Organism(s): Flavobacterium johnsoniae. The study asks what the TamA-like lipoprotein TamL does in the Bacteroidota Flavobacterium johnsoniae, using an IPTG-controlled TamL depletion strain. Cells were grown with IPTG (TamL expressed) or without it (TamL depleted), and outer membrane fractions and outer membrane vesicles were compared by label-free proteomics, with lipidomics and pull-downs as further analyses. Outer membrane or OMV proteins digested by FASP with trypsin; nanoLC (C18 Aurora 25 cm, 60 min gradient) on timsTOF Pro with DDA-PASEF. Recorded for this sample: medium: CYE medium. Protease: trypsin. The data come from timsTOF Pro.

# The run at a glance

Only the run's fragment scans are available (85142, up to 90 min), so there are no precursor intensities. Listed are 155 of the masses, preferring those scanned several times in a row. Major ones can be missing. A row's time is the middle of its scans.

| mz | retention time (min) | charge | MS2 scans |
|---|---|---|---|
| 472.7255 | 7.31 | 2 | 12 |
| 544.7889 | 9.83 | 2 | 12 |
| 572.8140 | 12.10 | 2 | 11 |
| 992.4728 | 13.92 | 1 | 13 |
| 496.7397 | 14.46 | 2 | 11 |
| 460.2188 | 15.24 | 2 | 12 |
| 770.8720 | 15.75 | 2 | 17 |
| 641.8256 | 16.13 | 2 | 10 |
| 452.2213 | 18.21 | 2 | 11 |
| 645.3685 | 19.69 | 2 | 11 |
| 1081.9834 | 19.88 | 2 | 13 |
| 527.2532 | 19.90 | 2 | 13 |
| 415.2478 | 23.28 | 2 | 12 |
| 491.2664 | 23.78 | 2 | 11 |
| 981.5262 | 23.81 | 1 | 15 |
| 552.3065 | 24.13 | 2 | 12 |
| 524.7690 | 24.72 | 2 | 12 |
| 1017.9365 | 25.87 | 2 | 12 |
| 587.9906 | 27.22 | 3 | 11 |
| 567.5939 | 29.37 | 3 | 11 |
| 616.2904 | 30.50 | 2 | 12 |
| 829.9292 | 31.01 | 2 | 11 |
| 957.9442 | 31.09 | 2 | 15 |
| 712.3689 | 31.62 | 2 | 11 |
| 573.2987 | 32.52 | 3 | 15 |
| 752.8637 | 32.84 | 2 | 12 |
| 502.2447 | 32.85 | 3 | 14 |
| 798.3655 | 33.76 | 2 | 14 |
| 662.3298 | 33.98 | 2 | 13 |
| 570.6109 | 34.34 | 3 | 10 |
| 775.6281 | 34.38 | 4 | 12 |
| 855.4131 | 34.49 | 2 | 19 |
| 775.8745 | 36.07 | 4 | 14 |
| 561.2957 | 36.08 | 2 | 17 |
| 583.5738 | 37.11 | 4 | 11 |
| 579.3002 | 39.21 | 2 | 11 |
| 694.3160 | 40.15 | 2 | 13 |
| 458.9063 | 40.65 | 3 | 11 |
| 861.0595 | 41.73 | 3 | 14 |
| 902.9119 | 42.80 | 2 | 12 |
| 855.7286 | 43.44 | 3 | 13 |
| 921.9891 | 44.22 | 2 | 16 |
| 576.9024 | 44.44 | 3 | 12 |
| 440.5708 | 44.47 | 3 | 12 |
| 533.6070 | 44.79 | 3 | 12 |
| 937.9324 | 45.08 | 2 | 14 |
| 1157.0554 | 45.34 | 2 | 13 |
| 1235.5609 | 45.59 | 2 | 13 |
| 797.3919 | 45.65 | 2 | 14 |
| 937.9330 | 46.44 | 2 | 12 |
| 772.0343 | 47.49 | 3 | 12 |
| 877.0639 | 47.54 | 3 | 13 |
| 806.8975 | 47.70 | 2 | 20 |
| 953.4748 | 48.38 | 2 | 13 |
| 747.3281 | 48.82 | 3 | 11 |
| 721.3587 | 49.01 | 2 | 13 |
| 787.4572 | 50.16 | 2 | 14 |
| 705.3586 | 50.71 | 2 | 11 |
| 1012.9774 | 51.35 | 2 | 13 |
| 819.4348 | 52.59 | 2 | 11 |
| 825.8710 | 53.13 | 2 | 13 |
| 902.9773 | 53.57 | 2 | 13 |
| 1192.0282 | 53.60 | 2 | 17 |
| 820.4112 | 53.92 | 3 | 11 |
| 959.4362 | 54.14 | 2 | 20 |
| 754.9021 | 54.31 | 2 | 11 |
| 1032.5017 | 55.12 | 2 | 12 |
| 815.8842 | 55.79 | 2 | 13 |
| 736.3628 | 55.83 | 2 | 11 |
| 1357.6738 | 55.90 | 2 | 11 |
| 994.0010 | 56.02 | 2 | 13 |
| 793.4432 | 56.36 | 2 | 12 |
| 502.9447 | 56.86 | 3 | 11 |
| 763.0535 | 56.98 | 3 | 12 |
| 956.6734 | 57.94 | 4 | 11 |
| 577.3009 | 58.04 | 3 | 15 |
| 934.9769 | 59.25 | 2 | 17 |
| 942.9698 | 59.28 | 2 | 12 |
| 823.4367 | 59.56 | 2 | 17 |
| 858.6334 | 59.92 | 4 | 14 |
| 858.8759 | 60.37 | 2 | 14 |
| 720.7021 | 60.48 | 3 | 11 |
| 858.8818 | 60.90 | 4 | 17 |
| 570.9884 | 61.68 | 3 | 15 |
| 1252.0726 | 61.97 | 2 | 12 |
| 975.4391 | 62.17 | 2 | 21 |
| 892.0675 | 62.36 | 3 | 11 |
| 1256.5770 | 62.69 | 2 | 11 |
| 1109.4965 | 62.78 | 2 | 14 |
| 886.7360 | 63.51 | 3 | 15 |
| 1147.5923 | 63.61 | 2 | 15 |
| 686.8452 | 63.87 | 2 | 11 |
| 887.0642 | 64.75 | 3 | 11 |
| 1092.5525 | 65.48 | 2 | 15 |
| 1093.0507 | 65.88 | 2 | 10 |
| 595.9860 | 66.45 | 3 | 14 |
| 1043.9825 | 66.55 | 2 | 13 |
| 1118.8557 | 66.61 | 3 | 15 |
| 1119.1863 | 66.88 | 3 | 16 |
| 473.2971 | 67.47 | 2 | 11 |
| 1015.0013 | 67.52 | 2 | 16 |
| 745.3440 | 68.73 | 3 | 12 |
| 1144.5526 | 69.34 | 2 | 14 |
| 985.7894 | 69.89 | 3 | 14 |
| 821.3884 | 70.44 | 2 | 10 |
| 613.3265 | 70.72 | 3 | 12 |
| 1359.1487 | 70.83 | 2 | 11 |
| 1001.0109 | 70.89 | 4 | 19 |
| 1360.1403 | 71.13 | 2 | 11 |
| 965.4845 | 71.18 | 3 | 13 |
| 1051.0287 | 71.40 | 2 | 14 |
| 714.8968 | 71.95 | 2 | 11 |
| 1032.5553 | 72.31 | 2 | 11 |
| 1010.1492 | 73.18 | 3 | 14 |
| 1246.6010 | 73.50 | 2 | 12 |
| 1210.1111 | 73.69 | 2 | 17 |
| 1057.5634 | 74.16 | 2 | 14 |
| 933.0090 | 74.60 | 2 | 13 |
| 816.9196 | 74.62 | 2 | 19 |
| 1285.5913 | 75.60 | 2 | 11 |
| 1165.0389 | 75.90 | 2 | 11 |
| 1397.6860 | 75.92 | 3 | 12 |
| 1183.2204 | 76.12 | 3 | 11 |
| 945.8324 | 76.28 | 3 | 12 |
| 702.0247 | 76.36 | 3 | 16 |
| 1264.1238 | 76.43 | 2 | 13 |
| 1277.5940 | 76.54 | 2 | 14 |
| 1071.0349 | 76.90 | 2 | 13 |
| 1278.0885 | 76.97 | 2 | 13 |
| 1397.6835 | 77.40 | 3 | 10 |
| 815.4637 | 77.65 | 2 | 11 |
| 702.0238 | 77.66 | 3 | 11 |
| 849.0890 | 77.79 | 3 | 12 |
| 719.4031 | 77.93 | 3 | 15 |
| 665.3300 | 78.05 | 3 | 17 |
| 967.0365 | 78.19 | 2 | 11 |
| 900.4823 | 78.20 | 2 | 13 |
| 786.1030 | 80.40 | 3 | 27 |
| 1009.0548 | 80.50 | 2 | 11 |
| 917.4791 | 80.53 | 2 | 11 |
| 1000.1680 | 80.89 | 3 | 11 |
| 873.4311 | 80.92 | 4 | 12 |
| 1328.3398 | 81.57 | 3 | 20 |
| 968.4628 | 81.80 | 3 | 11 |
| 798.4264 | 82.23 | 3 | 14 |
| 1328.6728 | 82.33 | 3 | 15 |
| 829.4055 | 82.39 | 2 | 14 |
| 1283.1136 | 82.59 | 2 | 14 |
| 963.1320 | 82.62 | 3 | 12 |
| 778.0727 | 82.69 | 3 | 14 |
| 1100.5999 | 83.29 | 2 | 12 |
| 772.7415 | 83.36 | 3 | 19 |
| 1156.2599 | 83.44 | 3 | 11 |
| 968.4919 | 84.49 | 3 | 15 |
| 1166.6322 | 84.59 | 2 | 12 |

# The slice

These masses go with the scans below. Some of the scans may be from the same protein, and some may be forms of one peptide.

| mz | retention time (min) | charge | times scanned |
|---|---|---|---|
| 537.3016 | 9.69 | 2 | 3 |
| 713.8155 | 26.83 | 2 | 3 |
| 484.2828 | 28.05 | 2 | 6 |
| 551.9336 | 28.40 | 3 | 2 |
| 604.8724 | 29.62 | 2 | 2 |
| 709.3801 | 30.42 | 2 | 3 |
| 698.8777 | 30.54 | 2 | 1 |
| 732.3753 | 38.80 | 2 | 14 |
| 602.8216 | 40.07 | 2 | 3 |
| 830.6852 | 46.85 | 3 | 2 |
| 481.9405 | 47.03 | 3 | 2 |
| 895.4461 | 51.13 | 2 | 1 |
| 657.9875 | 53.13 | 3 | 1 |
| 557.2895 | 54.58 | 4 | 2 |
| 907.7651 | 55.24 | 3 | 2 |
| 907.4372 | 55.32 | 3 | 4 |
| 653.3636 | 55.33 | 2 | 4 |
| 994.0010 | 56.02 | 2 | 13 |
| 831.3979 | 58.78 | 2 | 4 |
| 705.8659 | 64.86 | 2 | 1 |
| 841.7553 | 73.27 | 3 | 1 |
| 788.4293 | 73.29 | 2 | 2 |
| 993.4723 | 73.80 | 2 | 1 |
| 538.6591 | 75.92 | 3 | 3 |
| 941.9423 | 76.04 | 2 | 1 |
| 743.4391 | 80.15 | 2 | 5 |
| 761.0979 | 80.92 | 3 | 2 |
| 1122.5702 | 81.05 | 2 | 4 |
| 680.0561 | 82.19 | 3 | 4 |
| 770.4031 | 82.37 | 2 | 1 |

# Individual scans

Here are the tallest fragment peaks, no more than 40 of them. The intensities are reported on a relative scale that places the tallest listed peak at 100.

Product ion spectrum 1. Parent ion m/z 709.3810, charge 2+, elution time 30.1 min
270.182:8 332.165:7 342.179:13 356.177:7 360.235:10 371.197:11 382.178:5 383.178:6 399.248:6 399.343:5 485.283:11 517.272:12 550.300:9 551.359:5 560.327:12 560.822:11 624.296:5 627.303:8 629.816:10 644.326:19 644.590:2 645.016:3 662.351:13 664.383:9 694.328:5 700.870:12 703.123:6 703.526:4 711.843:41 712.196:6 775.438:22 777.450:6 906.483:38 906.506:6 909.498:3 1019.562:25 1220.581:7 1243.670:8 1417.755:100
Candidates, best first:
* GANGVIMITSNKGR, 90%
Annotation: 270.182 = internal GVI, 342.179 = internal ANGV, 360.235 = y3, 382.178 = b5-NH3, 662.351 = y6, 700.870 = parent-NH3^2, 775.438 = y7, 906.483 = y8, 1019.562 = y9, 1417.755 = parent

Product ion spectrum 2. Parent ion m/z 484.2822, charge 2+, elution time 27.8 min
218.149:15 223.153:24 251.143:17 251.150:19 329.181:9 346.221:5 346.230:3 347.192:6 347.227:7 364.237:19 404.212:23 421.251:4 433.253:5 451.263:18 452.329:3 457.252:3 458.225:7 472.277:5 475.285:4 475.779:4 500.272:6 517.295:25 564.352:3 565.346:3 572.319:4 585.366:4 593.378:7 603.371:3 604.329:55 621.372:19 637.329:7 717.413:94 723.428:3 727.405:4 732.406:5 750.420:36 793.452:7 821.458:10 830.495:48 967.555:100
Candidates, best first:
* HLISIGEAK, 99%
Annotation: 218.149 = y2, 223.153 = a2, 251.150 = b2, 329.181 = y3-H2O, 346.221 = b3-H2O, 347.192 = y3, 364.237 = b3, 404.212 = y4, 433.253 = b4-H2O, 451.263 = b4, 500.272 = y5-NH3, 517.295 = y5, 564.352 = b5, 593.378 = a6, 604.329 = y6, 621.372 = b6, 717.413 = y7, 732.406 = b7-H2O, 750.420 = b7, 793.452 = a8, 821.458 = b8, 830.495 = y8, 967.555 = parent

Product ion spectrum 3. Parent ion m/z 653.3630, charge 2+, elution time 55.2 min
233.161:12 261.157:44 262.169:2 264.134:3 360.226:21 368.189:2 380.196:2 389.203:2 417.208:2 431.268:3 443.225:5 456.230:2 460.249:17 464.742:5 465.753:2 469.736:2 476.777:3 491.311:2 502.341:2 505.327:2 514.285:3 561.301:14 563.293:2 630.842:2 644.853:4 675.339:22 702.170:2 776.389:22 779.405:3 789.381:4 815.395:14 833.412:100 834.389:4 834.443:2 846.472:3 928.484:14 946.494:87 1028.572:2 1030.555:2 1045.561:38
Candidates, best first:
* FLVIGTNTPSTR, 99%
Annotation: 233.161 = a2, 261.157 = b2, 360.226 = b3, 417.208 = y8^2, 443.225 = y4-NH3, 460.249 = y4, 464.742 = y9-H2O^2, 514.285 = y10-H2O^2, 561.301 = y5, 644.853 = parent-NH3^2, 675.339 = y6, 776.389 = y7, 815.395 = y8-H2O, 833.412 = y8, 846.472 = b8, 928.484 = y9-H2O, 946.494 = y9, 1030.555 = b10, 1045.561 = y10

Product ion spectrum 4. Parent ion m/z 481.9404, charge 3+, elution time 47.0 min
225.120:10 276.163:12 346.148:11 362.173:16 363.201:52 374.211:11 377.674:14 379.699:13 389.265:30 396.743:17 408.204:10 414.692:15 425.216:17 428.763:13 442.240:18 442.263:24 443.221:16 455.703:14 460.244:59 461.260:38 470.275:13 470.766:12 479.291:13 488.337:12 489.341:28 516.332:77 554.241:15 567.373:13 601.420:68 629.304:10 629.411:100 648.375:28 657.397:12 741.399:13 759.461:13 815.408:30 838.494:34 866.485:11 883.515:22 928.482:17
Candidates, best first:
* RFLVIGT[-18.0106]NTPSTR, 85%
* something unlisted, 15%
Annotation: 276.163 = y2, 363.201 = y3, 379.699 = y7^2, 389.265 = a3, 408.204 = y8^2, 442.240 = y4-H2O, 442.263 = b8^2, 443.221 = y4-NH3, 460.244 = y4, 488.337 = a4, 516.332 = b4, 601.420 = a5, 629.411 = b5, 815.408 = y8, 866.485 = b8-NH3, 883.515 = b8, 928.482 = y9

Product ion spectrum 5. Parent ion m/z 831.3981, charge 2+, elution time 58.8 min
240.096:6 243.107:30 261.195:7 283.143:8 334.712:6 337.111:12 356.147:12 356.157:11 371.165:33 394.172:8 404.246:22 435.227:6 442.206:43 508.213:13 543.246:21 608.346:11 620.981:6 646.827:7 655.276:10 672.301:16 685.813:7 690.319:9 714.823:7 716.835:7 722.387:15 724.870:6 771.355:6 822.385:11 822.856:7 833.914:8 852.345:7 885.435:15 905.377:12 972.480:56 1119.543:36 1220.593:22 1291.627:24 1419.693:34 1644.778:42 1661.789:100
Candidates, best first:
* NQQATFSYNGFSGIK, 99%
Annotation: 243.107 = b2, 371.165 = b3, 404.246 = y4, 442.206 = b4, 543.246 = b5, 608.346 = y6, 672.301 = b6-H2O, 690.319 = b6, 722.387 = y7, 822.385 = parent-H2O^2, 885.435 = y8, 972.480 = y9, 1119.543 = y10, 1220.593 = y11, 1291.627 = y12, 1419.693 = y13, 1661.789 = parent

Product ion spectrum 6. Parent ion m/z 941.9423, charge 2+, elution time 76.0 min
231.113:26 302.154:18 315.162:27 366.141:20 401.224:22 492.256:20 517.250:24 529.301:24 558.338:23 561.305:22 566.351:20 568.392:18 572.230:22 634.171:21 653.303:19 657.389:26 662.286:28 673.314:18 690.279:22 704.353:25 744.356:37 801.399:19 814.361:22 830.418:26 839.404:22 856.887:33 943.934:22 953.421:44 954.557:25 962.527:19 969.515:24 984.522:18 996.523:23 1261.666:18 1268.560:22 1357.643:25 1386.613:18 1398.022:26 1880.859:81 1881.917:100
Candidates, best first:
* VAMVVDEWGGWYDVEK, 99%
Annotation: 302.154 = b3, 401.224 = b4, 653.303 = y5, 744.356 = b7, 839.404 = y6, 856.887 = y14^2, 953.421 = y8, 1268.560 = y10

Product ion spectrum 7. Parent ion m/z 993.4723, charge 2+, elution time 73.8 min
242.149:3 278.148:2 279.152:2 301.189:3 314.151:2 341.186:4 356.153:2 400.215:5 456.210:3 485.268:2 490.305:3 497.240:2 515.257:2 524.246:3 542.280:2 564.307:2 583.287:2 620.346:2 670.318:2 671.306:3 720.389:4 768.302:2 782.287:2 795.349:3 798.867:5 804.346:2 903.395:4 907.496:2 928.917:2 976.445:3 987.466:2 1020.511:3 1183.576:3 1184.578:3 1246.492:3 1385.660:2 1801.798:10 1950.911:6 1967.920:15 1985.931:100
Candidates, best first:
* IASGANSSDYNWTEVLMK, 90%
Annotation: 400.215 = b5, 490.305 = y4, 497.240 = b6-NH3, 583.287 = b7-H2O, 670.318 = b8-H2O, 671.306 = b8-NH3, 720.389 = y6, 1020.511 = y8, 1183.576 = y9, 1184.578 = y9 isotope, 1801.798 = y16, 1985.931 = parent

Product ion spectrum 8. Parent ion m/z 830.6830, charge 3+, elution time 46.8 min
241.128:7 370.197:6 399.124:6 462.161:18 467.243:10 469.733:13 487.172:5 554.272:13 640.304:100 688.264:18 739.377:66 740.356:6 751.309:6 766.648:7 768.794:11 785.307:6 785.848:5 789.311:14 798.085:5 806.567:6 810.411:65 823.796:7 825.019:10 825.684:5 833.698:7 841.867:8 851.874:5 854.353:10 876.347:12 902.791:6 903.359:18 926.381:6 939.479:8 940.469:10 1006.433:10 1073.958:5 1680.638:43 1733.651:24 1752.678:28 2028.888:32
Candidates, best first:
* ASGMDPETNSFGDENQAVSSYQR, 90%
Annotation: 370.197 = y6^2, 462.161 = b5, 469.733 = y8^2, 640.304 = y5, 688.264 = b7, 739.377 = y6, 785.848 = y14-NH3^2, 789.311 = b8, 810.411 = y7, 825.019 = parent-NH3^3, 903.359 = b9, 1006.433 = y18-NH3^2, 1680.638 = b16, 1733.651 = b17-H2O, 2028.888 = y18

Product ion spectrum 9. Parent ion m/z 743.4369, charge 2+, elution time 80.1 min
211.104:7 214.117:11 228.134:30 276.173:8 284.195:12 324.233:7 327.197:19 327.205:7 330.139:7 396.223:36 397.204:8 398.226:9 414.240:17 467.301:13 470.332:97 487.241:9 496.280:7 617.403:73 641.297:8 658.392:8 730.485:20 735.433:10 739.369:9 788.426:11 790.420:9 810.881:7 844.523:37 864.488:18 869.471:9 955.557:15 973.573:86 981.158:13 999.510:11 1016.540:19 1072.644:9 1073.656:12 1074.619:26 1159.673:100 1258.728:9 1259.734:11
Candidates, best first:
* INVSVENIFPLIK, 99%
Annotation: 211.104 = b2-NH3, 214.117 = internal NV, 228.134 = b2, 327.205 = b3, 396.223 = b4-H2O, 397.204 = b4-NH3, 414.240 = b4, 470.332 = y4, 496.280 = b5-NH3, 617.403 = y5, 730.485 = y6, 739.369 = b7-NH3, 844.523 = y7, 869.471 = b8, 955.557 = y8-H2O, 973.573 = y8, 999.510 = b9-NH3, 1016.540 = b9, 1072.644 = y9, 1073.656 = y9 isotope, 1159.673 = y10, 1258.728 = y11, 1259.734 = y11 isotope

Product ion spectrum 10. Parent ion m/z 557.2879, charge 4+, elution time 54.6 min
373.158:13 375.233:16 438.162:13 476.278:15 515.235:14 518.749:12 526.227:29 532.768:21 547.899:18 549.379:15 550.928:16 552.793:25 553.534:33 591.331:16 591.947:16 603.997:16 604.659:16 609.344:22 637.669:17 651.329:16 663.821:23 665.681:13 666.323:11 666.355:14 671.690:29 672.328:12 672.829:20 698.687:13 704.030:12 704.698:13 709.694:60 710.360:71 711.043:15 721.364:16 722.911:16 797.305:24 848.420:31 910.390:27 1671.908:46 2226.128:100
Candidates, best first:
* VDSDHIDNLIKKEENTISR, 90%
Annotation: 375.233 = y3, 476.278 = y4, 552.793 = y9^2, 603.997 = y15^3, 609.344 = y10^2, 709.694 = y18^3, 722.911 = y12^2, 848.420 = y7, 2226.128 = parent

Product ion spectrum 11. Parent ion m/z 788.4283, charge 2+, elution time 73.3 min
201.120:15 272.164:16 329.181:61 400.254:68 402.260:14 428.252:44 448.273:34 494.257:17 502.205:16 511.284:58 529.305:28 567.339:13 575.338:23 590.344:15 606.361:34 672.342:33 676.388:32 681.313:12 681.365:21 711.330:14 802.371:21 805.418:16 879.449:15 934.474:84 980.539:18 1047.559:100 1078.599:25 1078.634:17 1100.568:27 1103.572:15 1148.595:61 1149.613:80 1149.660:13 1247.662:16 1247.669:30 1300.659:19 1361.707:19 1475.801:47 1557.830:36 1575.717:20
Candidates, best first:
* TINVTLEEDLSTLK, 99%
Annotation: 329.181 = b3, 400.254 = a4, 428.252 = b4, 448.273 = y4, 511.284 = b5-H2O, 529.305 = b5, 676.388 = y6, 681.365 = y12^2, 805.418 = y7, 934.474 = y8, 1047.559 = y9, 1148.595 = y10, 1247.669 = y11, 1361.707 = y12

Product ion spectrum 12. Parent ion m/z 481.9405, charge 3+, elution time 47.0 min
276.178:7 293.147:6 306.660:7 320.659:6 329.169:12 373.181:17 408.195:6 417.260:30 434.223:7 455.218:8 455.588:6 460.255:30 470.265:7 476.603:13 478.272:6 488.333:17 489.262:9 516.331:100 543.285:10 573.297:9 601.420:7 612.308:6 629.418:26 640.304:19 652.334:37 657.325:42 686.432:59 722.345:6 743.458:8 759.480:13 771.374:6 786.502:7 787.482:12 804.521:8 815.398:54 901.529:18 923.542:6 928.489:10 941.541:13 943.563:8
Same precursor as scan 4 and at about the same time. A modification may sit on another residue here, which would move the fragments between the two sites. The peaks in common include scan 4's b4, b5, y4, y8 and y9.
Candidates, best first:
* RFLVIGTNT[-18.0106]PSTR, 85%
* something unlisted, 15%
Annotation: 276.178 = a2, 320.659 = y6-NH3^2, 329.169 = y6^2, 417.260 = b3, 460.255 = y4, 488.333 = a4, 516.331 = b4, 543.285 = y5, 601.420 = a5, 629.418 = b5, 640.304 = y6-NH3, 657.325 = y6, 686.432 = b6, 787.482 = b7, 815.398 = y8, 901.529 = b8, 928.489 = y9

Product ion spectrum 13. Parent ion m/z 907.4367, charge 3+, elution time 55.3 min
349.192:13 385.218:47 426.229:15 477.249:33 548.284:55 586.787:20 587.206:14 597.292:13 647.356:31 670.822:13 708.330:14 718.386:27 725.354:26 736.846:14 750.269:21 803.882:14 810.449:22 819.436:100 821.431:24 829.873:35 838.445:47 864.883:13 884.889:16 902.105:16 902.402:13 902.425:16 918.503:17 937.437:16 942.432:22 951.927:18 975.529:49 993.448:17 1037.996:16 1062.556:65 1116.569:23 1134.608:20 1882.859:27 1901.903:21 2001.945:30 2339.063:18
Candidates, best first:
* KQQPDQIYNGANDDASGVTAVAQMAK, 99%
Annotation: 349.192 = y3, 385.218 = b3, 477.249 = y4, 548.284 = y5, 586.787 = b10^2, 597.292 = b5, 647.356 = y6, 670.822 = b12-NH3^2, 708.330 = b6-NH3, 718.386 = y7, 725.354 = b6, 736.846 = b13^2, 810.449 = a7, 819.436 = y8, 821.431 = b7-NH3, 829.873 = b15^2, 838.445 = b7, 864.883 = b16-NH3^2, 918.503 = y9, 942.432 = b18-H2O^2, 975.529 = y10, 993.448 = b19-NH3^2, 1062.556 = y11, 1116.569 = y12-NH3, 1882.859 = y19

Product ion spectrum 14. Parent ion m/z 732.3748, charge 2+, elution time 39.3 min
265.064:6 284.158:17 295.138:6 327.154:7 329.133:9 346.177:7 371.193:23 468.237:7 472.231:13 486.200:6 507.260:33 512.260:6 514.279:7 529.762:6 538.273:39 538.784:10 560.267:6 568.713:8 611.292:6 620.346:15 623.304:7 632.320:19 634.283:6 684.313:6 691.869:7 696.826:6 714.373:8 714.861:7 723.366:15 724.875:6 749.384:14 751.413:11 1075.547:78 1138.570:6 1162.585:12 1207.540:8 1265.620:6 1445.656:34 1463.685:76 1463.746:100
Candidates, best first:
* ISTSPTQEIVM[+15.9949]NK, 99%
Annotation: 284.158 = b3-H2O, 371.193 = b4-H2O, 468.237 = b5-H2O, 507.260 = y4, 529.762 = y9-NH3^2, 538.273 = y9^2, 620.346 = y5, 623.304 = y11-H2O^2, 632.320 = y11^2, 723.366 = parent-H2O^2, 749.384 = y6, 1075.547 = y9, 1162.585 = y10, 1463.746 = parent

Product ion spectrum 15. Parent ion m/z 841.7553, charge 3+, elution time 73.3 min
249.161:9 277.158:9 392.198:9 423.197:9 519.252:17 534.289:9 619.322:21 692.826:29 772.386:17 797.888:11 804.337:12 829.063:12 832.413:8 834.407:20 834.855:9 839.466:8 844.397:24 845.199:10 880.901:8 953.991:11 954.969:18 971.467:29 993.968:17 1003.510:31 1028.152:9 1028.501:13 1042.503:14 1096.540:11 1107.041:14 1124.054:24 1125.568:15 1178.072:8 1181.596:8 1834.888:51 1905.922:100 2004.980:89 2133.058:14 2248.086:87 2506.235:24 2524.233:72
Candidates, best first:
* YINQVAFSGAEEFLDKYKDSAK, 90%
Annotation: 249.161 = a2, 277.158 = b2, 519.252 = b4, 534.289 = y9^2, 772.386 = y13^2, 839.466 = y7, 844.397 = y15^2, 1124.054 = y20^2, 1834.888 = y16, 1905.922 = y17, 2004.980 = y18, 2133.058 = y19

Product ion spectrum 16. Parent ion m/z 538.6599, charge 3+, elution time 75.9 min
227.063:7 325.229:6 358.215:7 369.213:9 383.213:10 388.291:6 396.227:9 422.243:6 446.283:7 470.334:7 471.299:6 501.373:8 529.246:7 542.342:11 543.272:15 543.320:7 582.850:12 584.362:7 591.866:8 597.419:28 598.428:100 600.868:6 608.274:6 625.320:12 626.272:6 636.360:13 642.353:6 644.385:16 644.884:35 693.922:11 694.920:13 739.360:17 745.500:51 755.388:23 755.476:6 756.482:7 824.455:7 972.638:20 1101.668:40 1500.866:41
Compared with scan 9, this peptide measures about 128.10 Da heavier. Moved by the same mass: scan 9's y4 to 598.428 (y5 here), y5 to 745.500 (y6 here), y7 to 972.638 (y8 here), y8 to 1101.668 (y9 here).
Candidates, best first:
* INVSVENIFPLIKK, 99%
Annotation: 358.215 = internal IFP, 388.291 = y3, 396.227 = b4-H2O, 471.299 = internal IFPL, 501.373 = y4, 542.342 = y9-H2O^2, 591.866 = y10-H2O^2, 598.428 = y5, 600.868 = y10^2, 625.320 = b6-NH3, 642.353 = b6, 644.385 = y11^2, 693.922 = y12^2, 739.360 = b7-NH3, 745.500 = y6, 972.638 = y8, 1101.668 = y9, 1500.866 = y13

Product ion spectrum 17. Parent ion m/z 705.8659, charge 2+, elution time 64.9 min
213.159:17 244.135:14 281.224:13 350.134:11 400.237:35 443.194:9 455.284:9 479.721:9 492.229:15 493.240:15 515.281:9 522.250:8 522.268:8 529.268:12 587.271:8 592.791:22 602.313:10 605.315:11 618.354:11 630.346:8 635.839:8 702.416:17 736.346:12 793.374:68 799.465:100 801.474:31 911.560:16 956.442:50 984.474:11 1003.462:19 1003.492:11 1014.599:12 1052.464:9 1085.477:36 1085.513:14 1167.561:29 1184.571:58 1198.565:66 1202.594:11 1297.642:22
Candidates, best first:
* IVLEYGMLSEEK, 99%
Annotation: 213.159 = b2, 350.134 = internal EYG, 455.284 = b4, 492.229 = y4, 605.315 = y5, 618.354 = b5, 736.346 = y6, 793.374 = y7, 956.442 = y8, 1085.477 = y9, 1198.565 = y10, 1297.642 = y11

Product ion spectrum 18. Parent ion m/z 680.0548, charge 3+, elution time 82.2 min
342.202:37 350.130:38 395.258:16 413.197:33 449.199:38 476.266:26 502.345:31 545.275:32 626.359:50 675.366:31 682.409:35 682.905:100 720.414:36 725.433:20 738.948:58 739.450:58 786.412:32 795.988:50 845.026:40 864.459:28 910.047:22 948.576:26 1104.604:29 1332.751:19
Candidates, best first:
* GYEVLLLDSPIISHLIQK, 90%
Annotation: 342.202 = internal EVL, 350.130 = b3, 449.199 = b4, 675.366 = b6, 682.409 = y12^2, 725.433 = y6, 738.948 = y13^2, 739.450 = y13^2 isotope, 845.026 = y15^2

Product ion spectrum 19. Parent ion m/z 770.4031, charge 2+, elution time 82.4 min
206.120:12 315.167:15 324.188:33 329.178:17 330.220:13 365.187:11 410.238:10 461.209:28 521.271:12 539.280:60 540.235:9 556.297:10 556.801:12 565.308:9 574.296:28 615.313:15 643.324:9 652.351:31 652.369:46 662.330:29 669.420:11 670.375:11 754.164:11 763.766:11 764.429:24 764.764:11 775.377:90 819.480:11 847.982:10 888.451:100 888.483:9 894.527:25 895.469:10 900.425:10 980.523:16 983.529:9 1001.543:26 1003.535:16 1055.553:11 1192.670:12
Candidates, best first:
* [-17.0265]-QLVSQIINSLGNDR, 90%
Annotation: 315.167 = internal VSQ, 324.188 = b3, 461.209 = y4, 521.271 = b5-H2O, 539.280 = b5, 556.297 = y10-H2O^2, 556.801 = y10-H2O^2 isotope, 565.308 = y10^2, 574.296 = y5, 643.324 = y6-H2O, 652.369 = b6, 775.377 = y7, 888.451 = y8, 983.529 = y9-H2O, 1001.543 = y9

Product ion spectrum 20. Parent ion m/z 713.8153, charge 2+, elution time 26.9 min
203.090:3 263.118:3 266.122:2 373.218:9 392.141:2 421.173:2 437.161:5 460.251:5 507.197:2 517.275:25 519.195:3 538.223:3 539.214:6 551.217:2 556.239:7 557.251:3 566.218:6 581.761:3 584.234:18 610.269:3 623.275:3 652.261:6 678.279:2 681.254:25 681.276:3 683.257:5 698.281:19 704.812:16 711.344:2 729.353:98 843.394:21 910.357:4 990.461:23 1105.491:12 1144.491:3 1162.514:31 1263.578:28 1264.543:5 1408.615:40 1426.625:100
Candidates, best first:
* YTGDFNPDGSPTR, 99%
Annotation: 373.218 = y3, 421.173 = internal TGDF, 437.161 = b4, 460.251 = y4, 517.275 = y5, 556.239 = a5, 566.218 = b5-H2O, 581.761 = y11^2, 584.234 = b5, 623.275 = y12-H2O^2, 681.254 = b6-NH3, 698.281 = b6, 704.812 = parent-H2O^2, 711.344 = y7-H2O, 729.353 = y7, 843.394 = y8, 910.357 = b8, 990.461 = y9, 1105.491 = y10, 1144.491 = y11-H2O, 1162.514 = y11, 1426.625 = parent

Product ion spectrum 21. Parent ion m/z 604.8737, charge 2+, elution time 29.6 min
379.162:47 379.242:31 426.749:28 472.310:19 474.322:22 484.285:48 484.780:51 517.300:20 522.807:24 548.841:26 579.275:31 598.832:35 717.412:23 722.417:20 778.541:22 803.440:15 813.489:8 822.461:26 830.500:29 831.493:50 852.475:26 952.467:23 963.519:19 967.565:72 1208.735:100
Against scan 2, the neutral mass is about 241.18 Da heavier. Shared peaks include scan 2's y5, y7 and y8.
Candidates, best first:
* LKHLISIGEAK, 90%
Annotation: 379.242 = b3, 474.322 = b4-H2O, 484.285 = y9^2, 517.300 = y5, 522.807 = b10-H2O^2, 717.412 = y7, 830.500 = y8, 967.565 = y9, 1208.735 = parent

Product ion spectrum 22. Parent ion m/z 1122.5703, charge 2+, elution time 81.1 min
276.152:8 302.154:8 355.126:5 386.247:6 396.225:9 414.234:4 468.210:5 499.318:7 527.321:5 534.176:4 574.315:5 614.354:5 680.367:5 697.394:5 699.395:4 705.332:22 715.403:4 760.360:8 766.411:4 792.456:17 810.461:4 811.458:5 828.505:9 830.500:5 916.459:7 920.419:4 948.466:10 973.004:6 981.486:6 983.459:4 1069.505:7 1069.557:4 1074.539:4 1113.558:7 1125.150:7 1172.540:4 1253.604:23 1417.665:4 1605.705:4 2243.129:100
Candidates, best first:
* SGGVLISTLYGGASYLNLMN[+0.9840]GR, 70%
* SGGVLISTLYGGASYLN[+0.9840]LMNGR, 15%
* something unlisted, 15%
Localization is not certain.
Annotation (top candidate): 396.225 = b5-H2O, 414.234 = b5, 527.321 = b6, 614.354 = b7, 697.394 = b8-H2O, 705.332 = y6, 715.403 = b8, 981.486 = y8, 1113.558 = parent-H2O^2, 1253.604 = y12

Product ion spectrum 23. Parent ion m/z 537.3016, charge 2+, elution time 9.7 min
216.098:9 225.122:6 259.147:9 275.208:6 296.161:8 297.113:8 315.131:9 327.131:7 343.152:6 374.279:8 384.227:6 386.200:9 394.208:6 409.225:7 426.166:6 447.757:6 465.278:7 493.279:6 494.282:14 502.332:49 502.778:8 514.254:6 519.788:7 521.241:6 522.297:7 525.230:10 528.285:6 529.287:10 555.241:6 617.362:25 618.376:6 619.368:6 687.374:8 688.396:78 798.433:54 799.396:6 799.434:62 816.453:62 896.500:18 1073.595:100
Candidates, best first:
* SGLQADGAVKK, 99%
Annotation: 275.208 = y2, 315.131 = internal QAD, 374.279 = y3, 386.200 = b4, 465.278 = y9^2, 502.332 = y5, 555.241 = b6-NH3, 617.362 = y6, 688.396 = y7, 798.433 = y8-H2O, 799.396 = b9, 799.434 = y8-NH3, 816.453 = y8, 1073.595 = parent

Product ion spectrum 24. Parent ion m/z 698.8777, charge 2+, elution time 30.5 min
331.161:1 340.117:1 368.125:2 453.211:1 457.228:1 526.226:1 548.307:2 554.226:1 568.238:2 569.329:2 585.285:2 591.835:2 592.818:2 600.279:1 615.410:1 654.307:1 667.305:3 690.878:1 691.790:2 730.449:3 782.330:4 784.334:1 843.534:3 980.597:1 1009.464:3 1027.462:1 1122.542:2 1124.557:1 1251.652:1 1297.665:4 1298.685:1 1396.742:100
Candidates, best first:
* VDSDHIDNLIKK, 99%
Annotation: 526.226 = a5, 548.307 = y9^2, 554.226 = b5, 591.835 = y10^2, 615.410 = y5, 667.305 = b6, 730.449 = y6, 782.330 = b7, 843.534 = y7, 980.597 = y8, 1009.464 = b9, 1122.542 = b10, 1297.665 = y11, 1396.742 = parent

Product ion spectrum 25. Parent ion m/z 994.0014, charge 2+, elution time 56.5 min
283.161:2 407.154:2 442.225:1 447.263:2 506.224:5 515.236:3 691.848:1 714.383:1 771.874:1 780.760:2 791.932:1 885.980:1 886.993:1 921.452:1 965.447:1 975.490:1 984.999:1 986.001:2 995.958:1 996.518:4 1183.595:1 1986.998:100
Candidates, best first:
* NEYVVLSAHYDHIGIEK, 60%
* something unlisted, 40%
Annotation: 407.154 = b3, 506.224 = b4, 691.848 = y12^2, 984.999 = parent-H2O^2, 1986.998 = parent

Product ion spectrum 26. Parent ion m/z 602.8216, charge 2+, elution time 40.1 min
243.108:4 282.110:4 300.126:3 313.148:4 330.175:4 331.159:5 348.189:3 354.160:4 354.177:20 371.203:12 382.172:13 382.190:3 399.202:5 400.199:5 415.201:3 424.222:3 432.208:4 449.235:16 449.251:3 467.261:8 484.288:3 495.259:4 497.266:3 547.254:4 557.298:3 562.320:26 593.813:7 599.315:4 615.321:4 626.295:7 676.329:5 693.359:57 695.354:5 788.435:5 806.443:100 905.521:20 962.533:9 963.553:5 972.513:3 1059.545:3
Compared with scan 1, the neutral mass is about 213.12 Da lighter. Shifted by that mass: scan 1's y6 to 449.235 (y4 here), y7 to 562.320 (y5 here), y8 to 693.359 (y6 here), y9 to 806.443 (y7 here).
Candidates, best first:
* GANGVIMITSNK, 99%
Annotation: 243.108 = b3, 300.126 = b4, 330.175 = y3-H2O, 331.159 = y3-NH3, 348.189 = y3, 371.203 = a5, 382.172 = b5-NH3, 399.202 = b5, 432.208 = y4-NH3, 449.235 = y4, 495.259 = b6-NH3, 562.320 = y5, 593.813 = parent-H2O^2, 626.295 = b7-NH3, 676.329 = y6-NH3, 693.359 = y6, 788.435 = y7-H2O, 806.443 = y7, 905.521 = y8, 962.533 = y9, 1059.545 = y10-NH3

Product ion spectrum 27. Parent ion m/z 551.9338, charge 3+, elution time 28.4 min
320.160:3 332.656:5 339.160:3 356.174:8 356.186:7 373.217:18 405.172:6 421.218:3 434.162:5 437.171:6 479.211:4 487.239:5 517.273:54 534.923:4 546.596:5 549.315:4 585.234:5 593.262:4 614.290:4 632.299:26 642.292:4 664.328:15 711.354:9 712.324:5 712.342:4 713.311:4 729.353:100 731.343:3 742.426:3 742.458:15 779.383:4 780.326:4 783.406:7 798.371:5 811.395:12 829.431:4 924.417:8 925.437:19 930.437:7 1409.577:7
Against scan 20, this peptide measures about 227.16 Da heavier. Shared peaks include that scan's y3, y5 and y7. Moved by the same mass: that scan's b4 to 664.328 (b6 here), b5 to 811.395 (b7 here), b6 to 925.437 (b8 here).
Candidates, best first:
* VKYTGDFNPDGSPTR, 90%
Annotation: 356.174 = y7-H2O^2, 356.186 = y3-NH3, 373.217 = y3, 517.273 = y5, 614.290 = y6-H2O, 632.299 = y6, 664.328 = b6, 712.324 = y7-NH3, 729.353 = y7, 731.343 = b14-H2O^2, 811.395 = b7, 925.437 = b8, 1409.577 = y13-NH3

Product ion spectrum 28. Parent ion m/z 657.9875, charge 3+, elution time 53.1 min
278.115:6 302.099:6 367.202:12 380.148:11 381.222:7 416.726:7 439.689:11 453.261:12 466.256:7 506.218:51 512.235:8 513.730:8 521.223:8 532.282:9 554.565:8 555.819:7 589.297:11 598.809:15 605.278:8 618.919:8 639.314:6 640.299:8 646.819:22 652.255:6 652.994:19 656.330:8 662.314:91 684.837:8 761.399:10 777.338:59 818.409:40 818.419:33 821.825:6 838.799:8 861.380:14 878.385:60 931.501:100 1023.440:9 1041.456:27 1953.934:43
Candidates, best first:
* AALRDYAGLYTDGVDESR, 90%
Annotation: 380.148 = internal YTD, 439.689 = y8^2, 466.256 = b9^2, 506.218 = y4, 521.223 = y9^2, 589.297 = b11-H2O^2, 605.278 = y5, 646.819 = b12-H2O^2, 662.314 = y6, 761.399 = b7, 777.338 = y7, 818.419 = b8, 878.385 = y8, 931.501 = b9, 1023.440 = y9-H2O, 1041.456 = y9

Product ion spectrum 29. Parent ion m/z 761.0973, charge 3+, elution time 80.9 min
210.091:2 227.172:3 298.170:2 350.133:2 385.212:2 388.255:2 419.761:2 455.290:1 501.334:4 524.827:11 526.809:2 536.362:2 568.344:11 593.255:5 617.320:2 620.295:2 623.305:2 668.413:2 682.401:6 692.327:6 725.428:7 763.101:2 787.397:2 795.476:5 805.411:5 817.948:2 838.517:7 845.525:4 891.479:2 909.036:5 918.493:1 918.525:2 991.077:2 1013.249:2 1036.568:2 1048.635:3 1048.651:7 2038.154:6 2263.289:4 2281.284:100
Against scan 18, this peptide measures about 243.13 Da heavier. Shared peaks include scan 18's y6 and y12^2. Shifted by that mass: that scan's b3 to 593.255 (b5 here), b4 to 692.327 (b6 here), b6 to 918.493 (b8 here).
Candidates, best first:
* DKGYEVLLLDSPIISHLIQK, 99%
Annotation: 350.133 = internal GYE, 388.255 = y3, 419.761 = y7^2, 501.334 = y4, 524.827 = y9^2, 568.344 = y10^2, 593.255 = b5, 617.320 = b11^2, 682.401 = y12^2, 692.327 = b6, 725.428 = y6, 787.397 = b7-H2O, 795.476 = y14^2, 805.411 = b7, 838.517 = y7, 918.493 = b8, 991.077 = y17^2, 1048.651 = y9, 2038.154 = y18, 2281.284 = parent

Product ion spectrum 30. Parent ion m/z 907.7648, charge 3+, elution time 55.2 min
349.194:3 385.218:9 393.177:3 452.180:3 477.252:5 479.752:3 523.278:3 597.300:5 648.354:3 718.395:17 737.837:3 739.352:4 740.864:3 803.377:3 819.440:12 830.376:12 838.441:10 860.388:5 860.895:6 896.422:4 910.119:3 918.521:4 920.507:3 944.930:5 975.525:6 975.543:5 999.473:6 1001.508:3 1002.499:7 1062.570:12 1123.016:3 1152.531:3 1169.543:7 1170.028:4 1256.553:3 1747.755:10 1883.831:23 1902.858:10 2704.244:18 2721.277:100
Relative to scan 13, the neutral mass is about 0.98 Da heavier. The peaks in common include that scan's b7, y3, y4, y7, y8, y9, y10 and y11. Moved by the same mass, divided by the ion's charge: that scan's b15^2 to 830.376, y19 to 1883.831.
Candidates, best first:
* KQQPDQIYN[+0.9840]GANDDASGVTAVAQMAK, 95%
Annotation: 349.194 = y3, 385.218 = b3, 477.252 = y4, 479.752 = y10-NH3^2, 523.278 = y11-NH3^2, 597.300 = b5, 718.395 = y7, 739.352 = y15^2, 803.377 = y17^2, 819.440 = y8, 830.376 = b15^2, 838.441 = b7, 860.895 = y18^2, 918.521 = y9, 975.525 = y10, 1001.508 = b8, 1062.570 = y11, 1123.016 = b22^2, 1883.831 = y19, 1902.858 = b18, 2721.277 = parent

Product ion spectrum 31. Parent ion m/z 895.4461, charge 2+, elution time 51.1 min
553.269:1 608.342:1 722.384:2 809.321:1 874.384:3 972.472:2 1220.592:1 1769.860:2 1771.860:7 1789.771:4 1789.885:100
Compared with scan 5, the neutral mass is about 128.10 Da heavier. The peaks in common include that scan's y6, y7, y9 and y11.
Candidates, best first:
* KNQQATFSYNGFSGIK, 90%
Annotation: 553.269 = b5-NH3, 608.342 = y6, 722.384 = y7, 972.472 = y9, 1220.592 = y11, 1789.885 = parent

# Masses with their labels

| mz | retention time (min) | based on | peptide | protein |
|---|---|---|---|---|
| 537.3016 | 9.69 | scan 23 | SGLQADGAVKK | Heat shock protein Hsp90 (A5FND0) |
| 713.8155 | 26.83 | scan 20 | YTGDFNPDGSPTR | SusC-like TonB-dependent receptor (A5FD25) |
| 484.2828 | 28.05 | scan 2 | HLISIGEAK | Heat shock protein Hsp90 (A5FND0) |
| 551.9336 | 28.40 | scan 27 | VKYTGDFNPDGSPTR | SusC-like TonB-dependent receptor (A5FD25) |
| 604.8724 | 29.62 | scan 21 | LKHLISIGEAK | Heat shock protein Hsp90 (A5FND0) |
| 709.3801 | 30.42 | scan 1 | GANGVIMITSNKGR | SusC-like TonB-dependent receptor (A5FD25) |
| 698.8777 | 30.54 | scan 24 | VDSDHIDNLIKK | Heat shock protein Hsp90 (A5FND0) |
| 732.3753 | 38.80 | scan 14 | ISTSPTQEIVM[+15.9949]NK | Peptidase family M28 (A0A1M5LFZ9) |
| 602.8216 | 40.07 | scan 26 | GANGVIMITSNK | SusC-like TonB-dependent receptor (A5FD25) |
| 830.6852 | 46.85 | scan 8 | ASGMDPETNSFGDENQAVSSYQR | SusC-like TonB-dependent receptor (A5FD25) |
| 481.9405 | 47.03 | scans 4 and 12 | RFLVIGTNT[-18.0106]PSTR | SusC-like TonB-dependent receptor (A5FD25) |
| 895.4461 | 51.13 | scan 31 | KNQQATFSYNGFSGIK | SusC-like TonB-dependent receptor (A5FD25) |
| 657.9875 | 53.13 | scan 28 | AALRDYAGLYTDGVDESR | SusC-like TonB-dependent receptor (A5FD25) |
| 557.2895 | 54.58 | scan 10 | VDSDHIDNLIKKEENTISR | Heat shock protein Hsp90 (A5FND0) |
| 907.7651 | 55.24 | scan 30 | KQQPDQIYN[+0.9840]GANDDASGVTAVAQMAK | Peptidase family M28 (A0A1M5LFZ9) |
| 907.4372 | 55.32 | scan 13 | KQQPDQIYNGANDDASGVTAVAQMAK | Peptidase family M28 (A0A1M5LFZ9) |
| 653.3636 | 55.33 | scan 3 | FLVIGTNTPSTR | SusC-like TonB-dependent receptor (A5FD25) |
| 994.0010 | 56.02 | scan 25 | NEYVVLSAHYDHIGIEK (uncertain) | Peptidase family M28 (A0A1M5LFZ9), if the peptide is right |
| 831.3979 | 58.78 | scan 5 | NQQATFSYNGFSGIK | SusC-like TonB-dependent receptor (A5FD25) |
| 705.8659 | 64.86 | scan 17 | IVLEYGMLSEEK | Heat shock protein Hsp90 (A5FND0) |
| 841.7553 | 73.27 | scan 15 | YINQVAFSGAEEFLDKYKDSAK | Heat shock protein Hsp90 (A5FND0) |
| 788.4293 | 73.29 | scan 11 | TINVTLEEDLSTLK | SusC-like TonB-dependent receptor (A5FD25) |
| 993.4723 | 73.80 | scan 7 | IASGANSSDYNWTEVLMK | non-reducing end alpha-L-arabinofuranosidase (A0A1M5HEQ7) |
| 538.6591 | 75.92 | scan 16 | INVSVENIFPLIKK | Heat shock protein Hsp90 (A5FND0) |
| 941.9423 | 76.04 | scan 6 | VAMVVDEWGGWYDVEK | non-reducing end alpha-L-arabinofuranosidase (A0A1M5HEQ7) |
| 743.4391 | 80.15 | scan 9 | INVSVENIFPLIK | Heat shock protein Hsp90 (A5FND0) |
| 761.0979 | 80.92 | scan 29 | DKGYEVLLLDSPIISHLIQK | Heat shock protein Hsp90 (A5FND0) |
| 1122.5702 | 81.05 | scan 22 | SGGVLISTLYGGASYLNLMN[+0.9840]GR (site uncertain) | SusC-like TonB-dependent receptor (A5FD25) |
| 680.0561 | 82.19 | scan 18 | GYEVLLLDSPIISHLIQK | Heat shock protein Hsp90 (A5FND0) |
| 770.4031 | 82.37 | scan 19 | [-17.0265]-QLVSQIINSLGNDR | BatB-like protein (A5FM12) |

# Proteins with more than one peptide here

- Scans 1, 3, 4, 5, 8, 11, 12, 20, 22, 26, 27, 28 and 31: 12 peptides of SusC-like TonB-dependent receptor (Fjoh_3882, A5FD25). These scans cover residues 97-110, 225-254, 269-286, 824-838, 877-898 and 985-1020 of its 1030 residues.
- Scans 2, 9, 10, 15, 16, 17, 18, 21, 23, 24 and 29: 11 peptides of Heat shock protein Hsp90 (Fjoh_0260, A5FND0). These scans cover residues 6-19, 43-53, 89-110, 339-349, 382-393, 452-471 and 484-502 of its 627 residues.
- Scans 6 and 7: 2 peptides of non-reducing end alpha-L-arabinofuranosidase (SAMN05444388_101831, A0A1M5HEQ7). These scans cover residues 224-241 and 305-320 of its 507 residues.
- Scans 13, 14 and 30: 2 peptides of Peptidase family M28 (SAMN05444388_103440, A0A1M5LFZ9). These scans cover residues 134-159 and 313-325 of its 325 residues. Scan 25 may belong here too.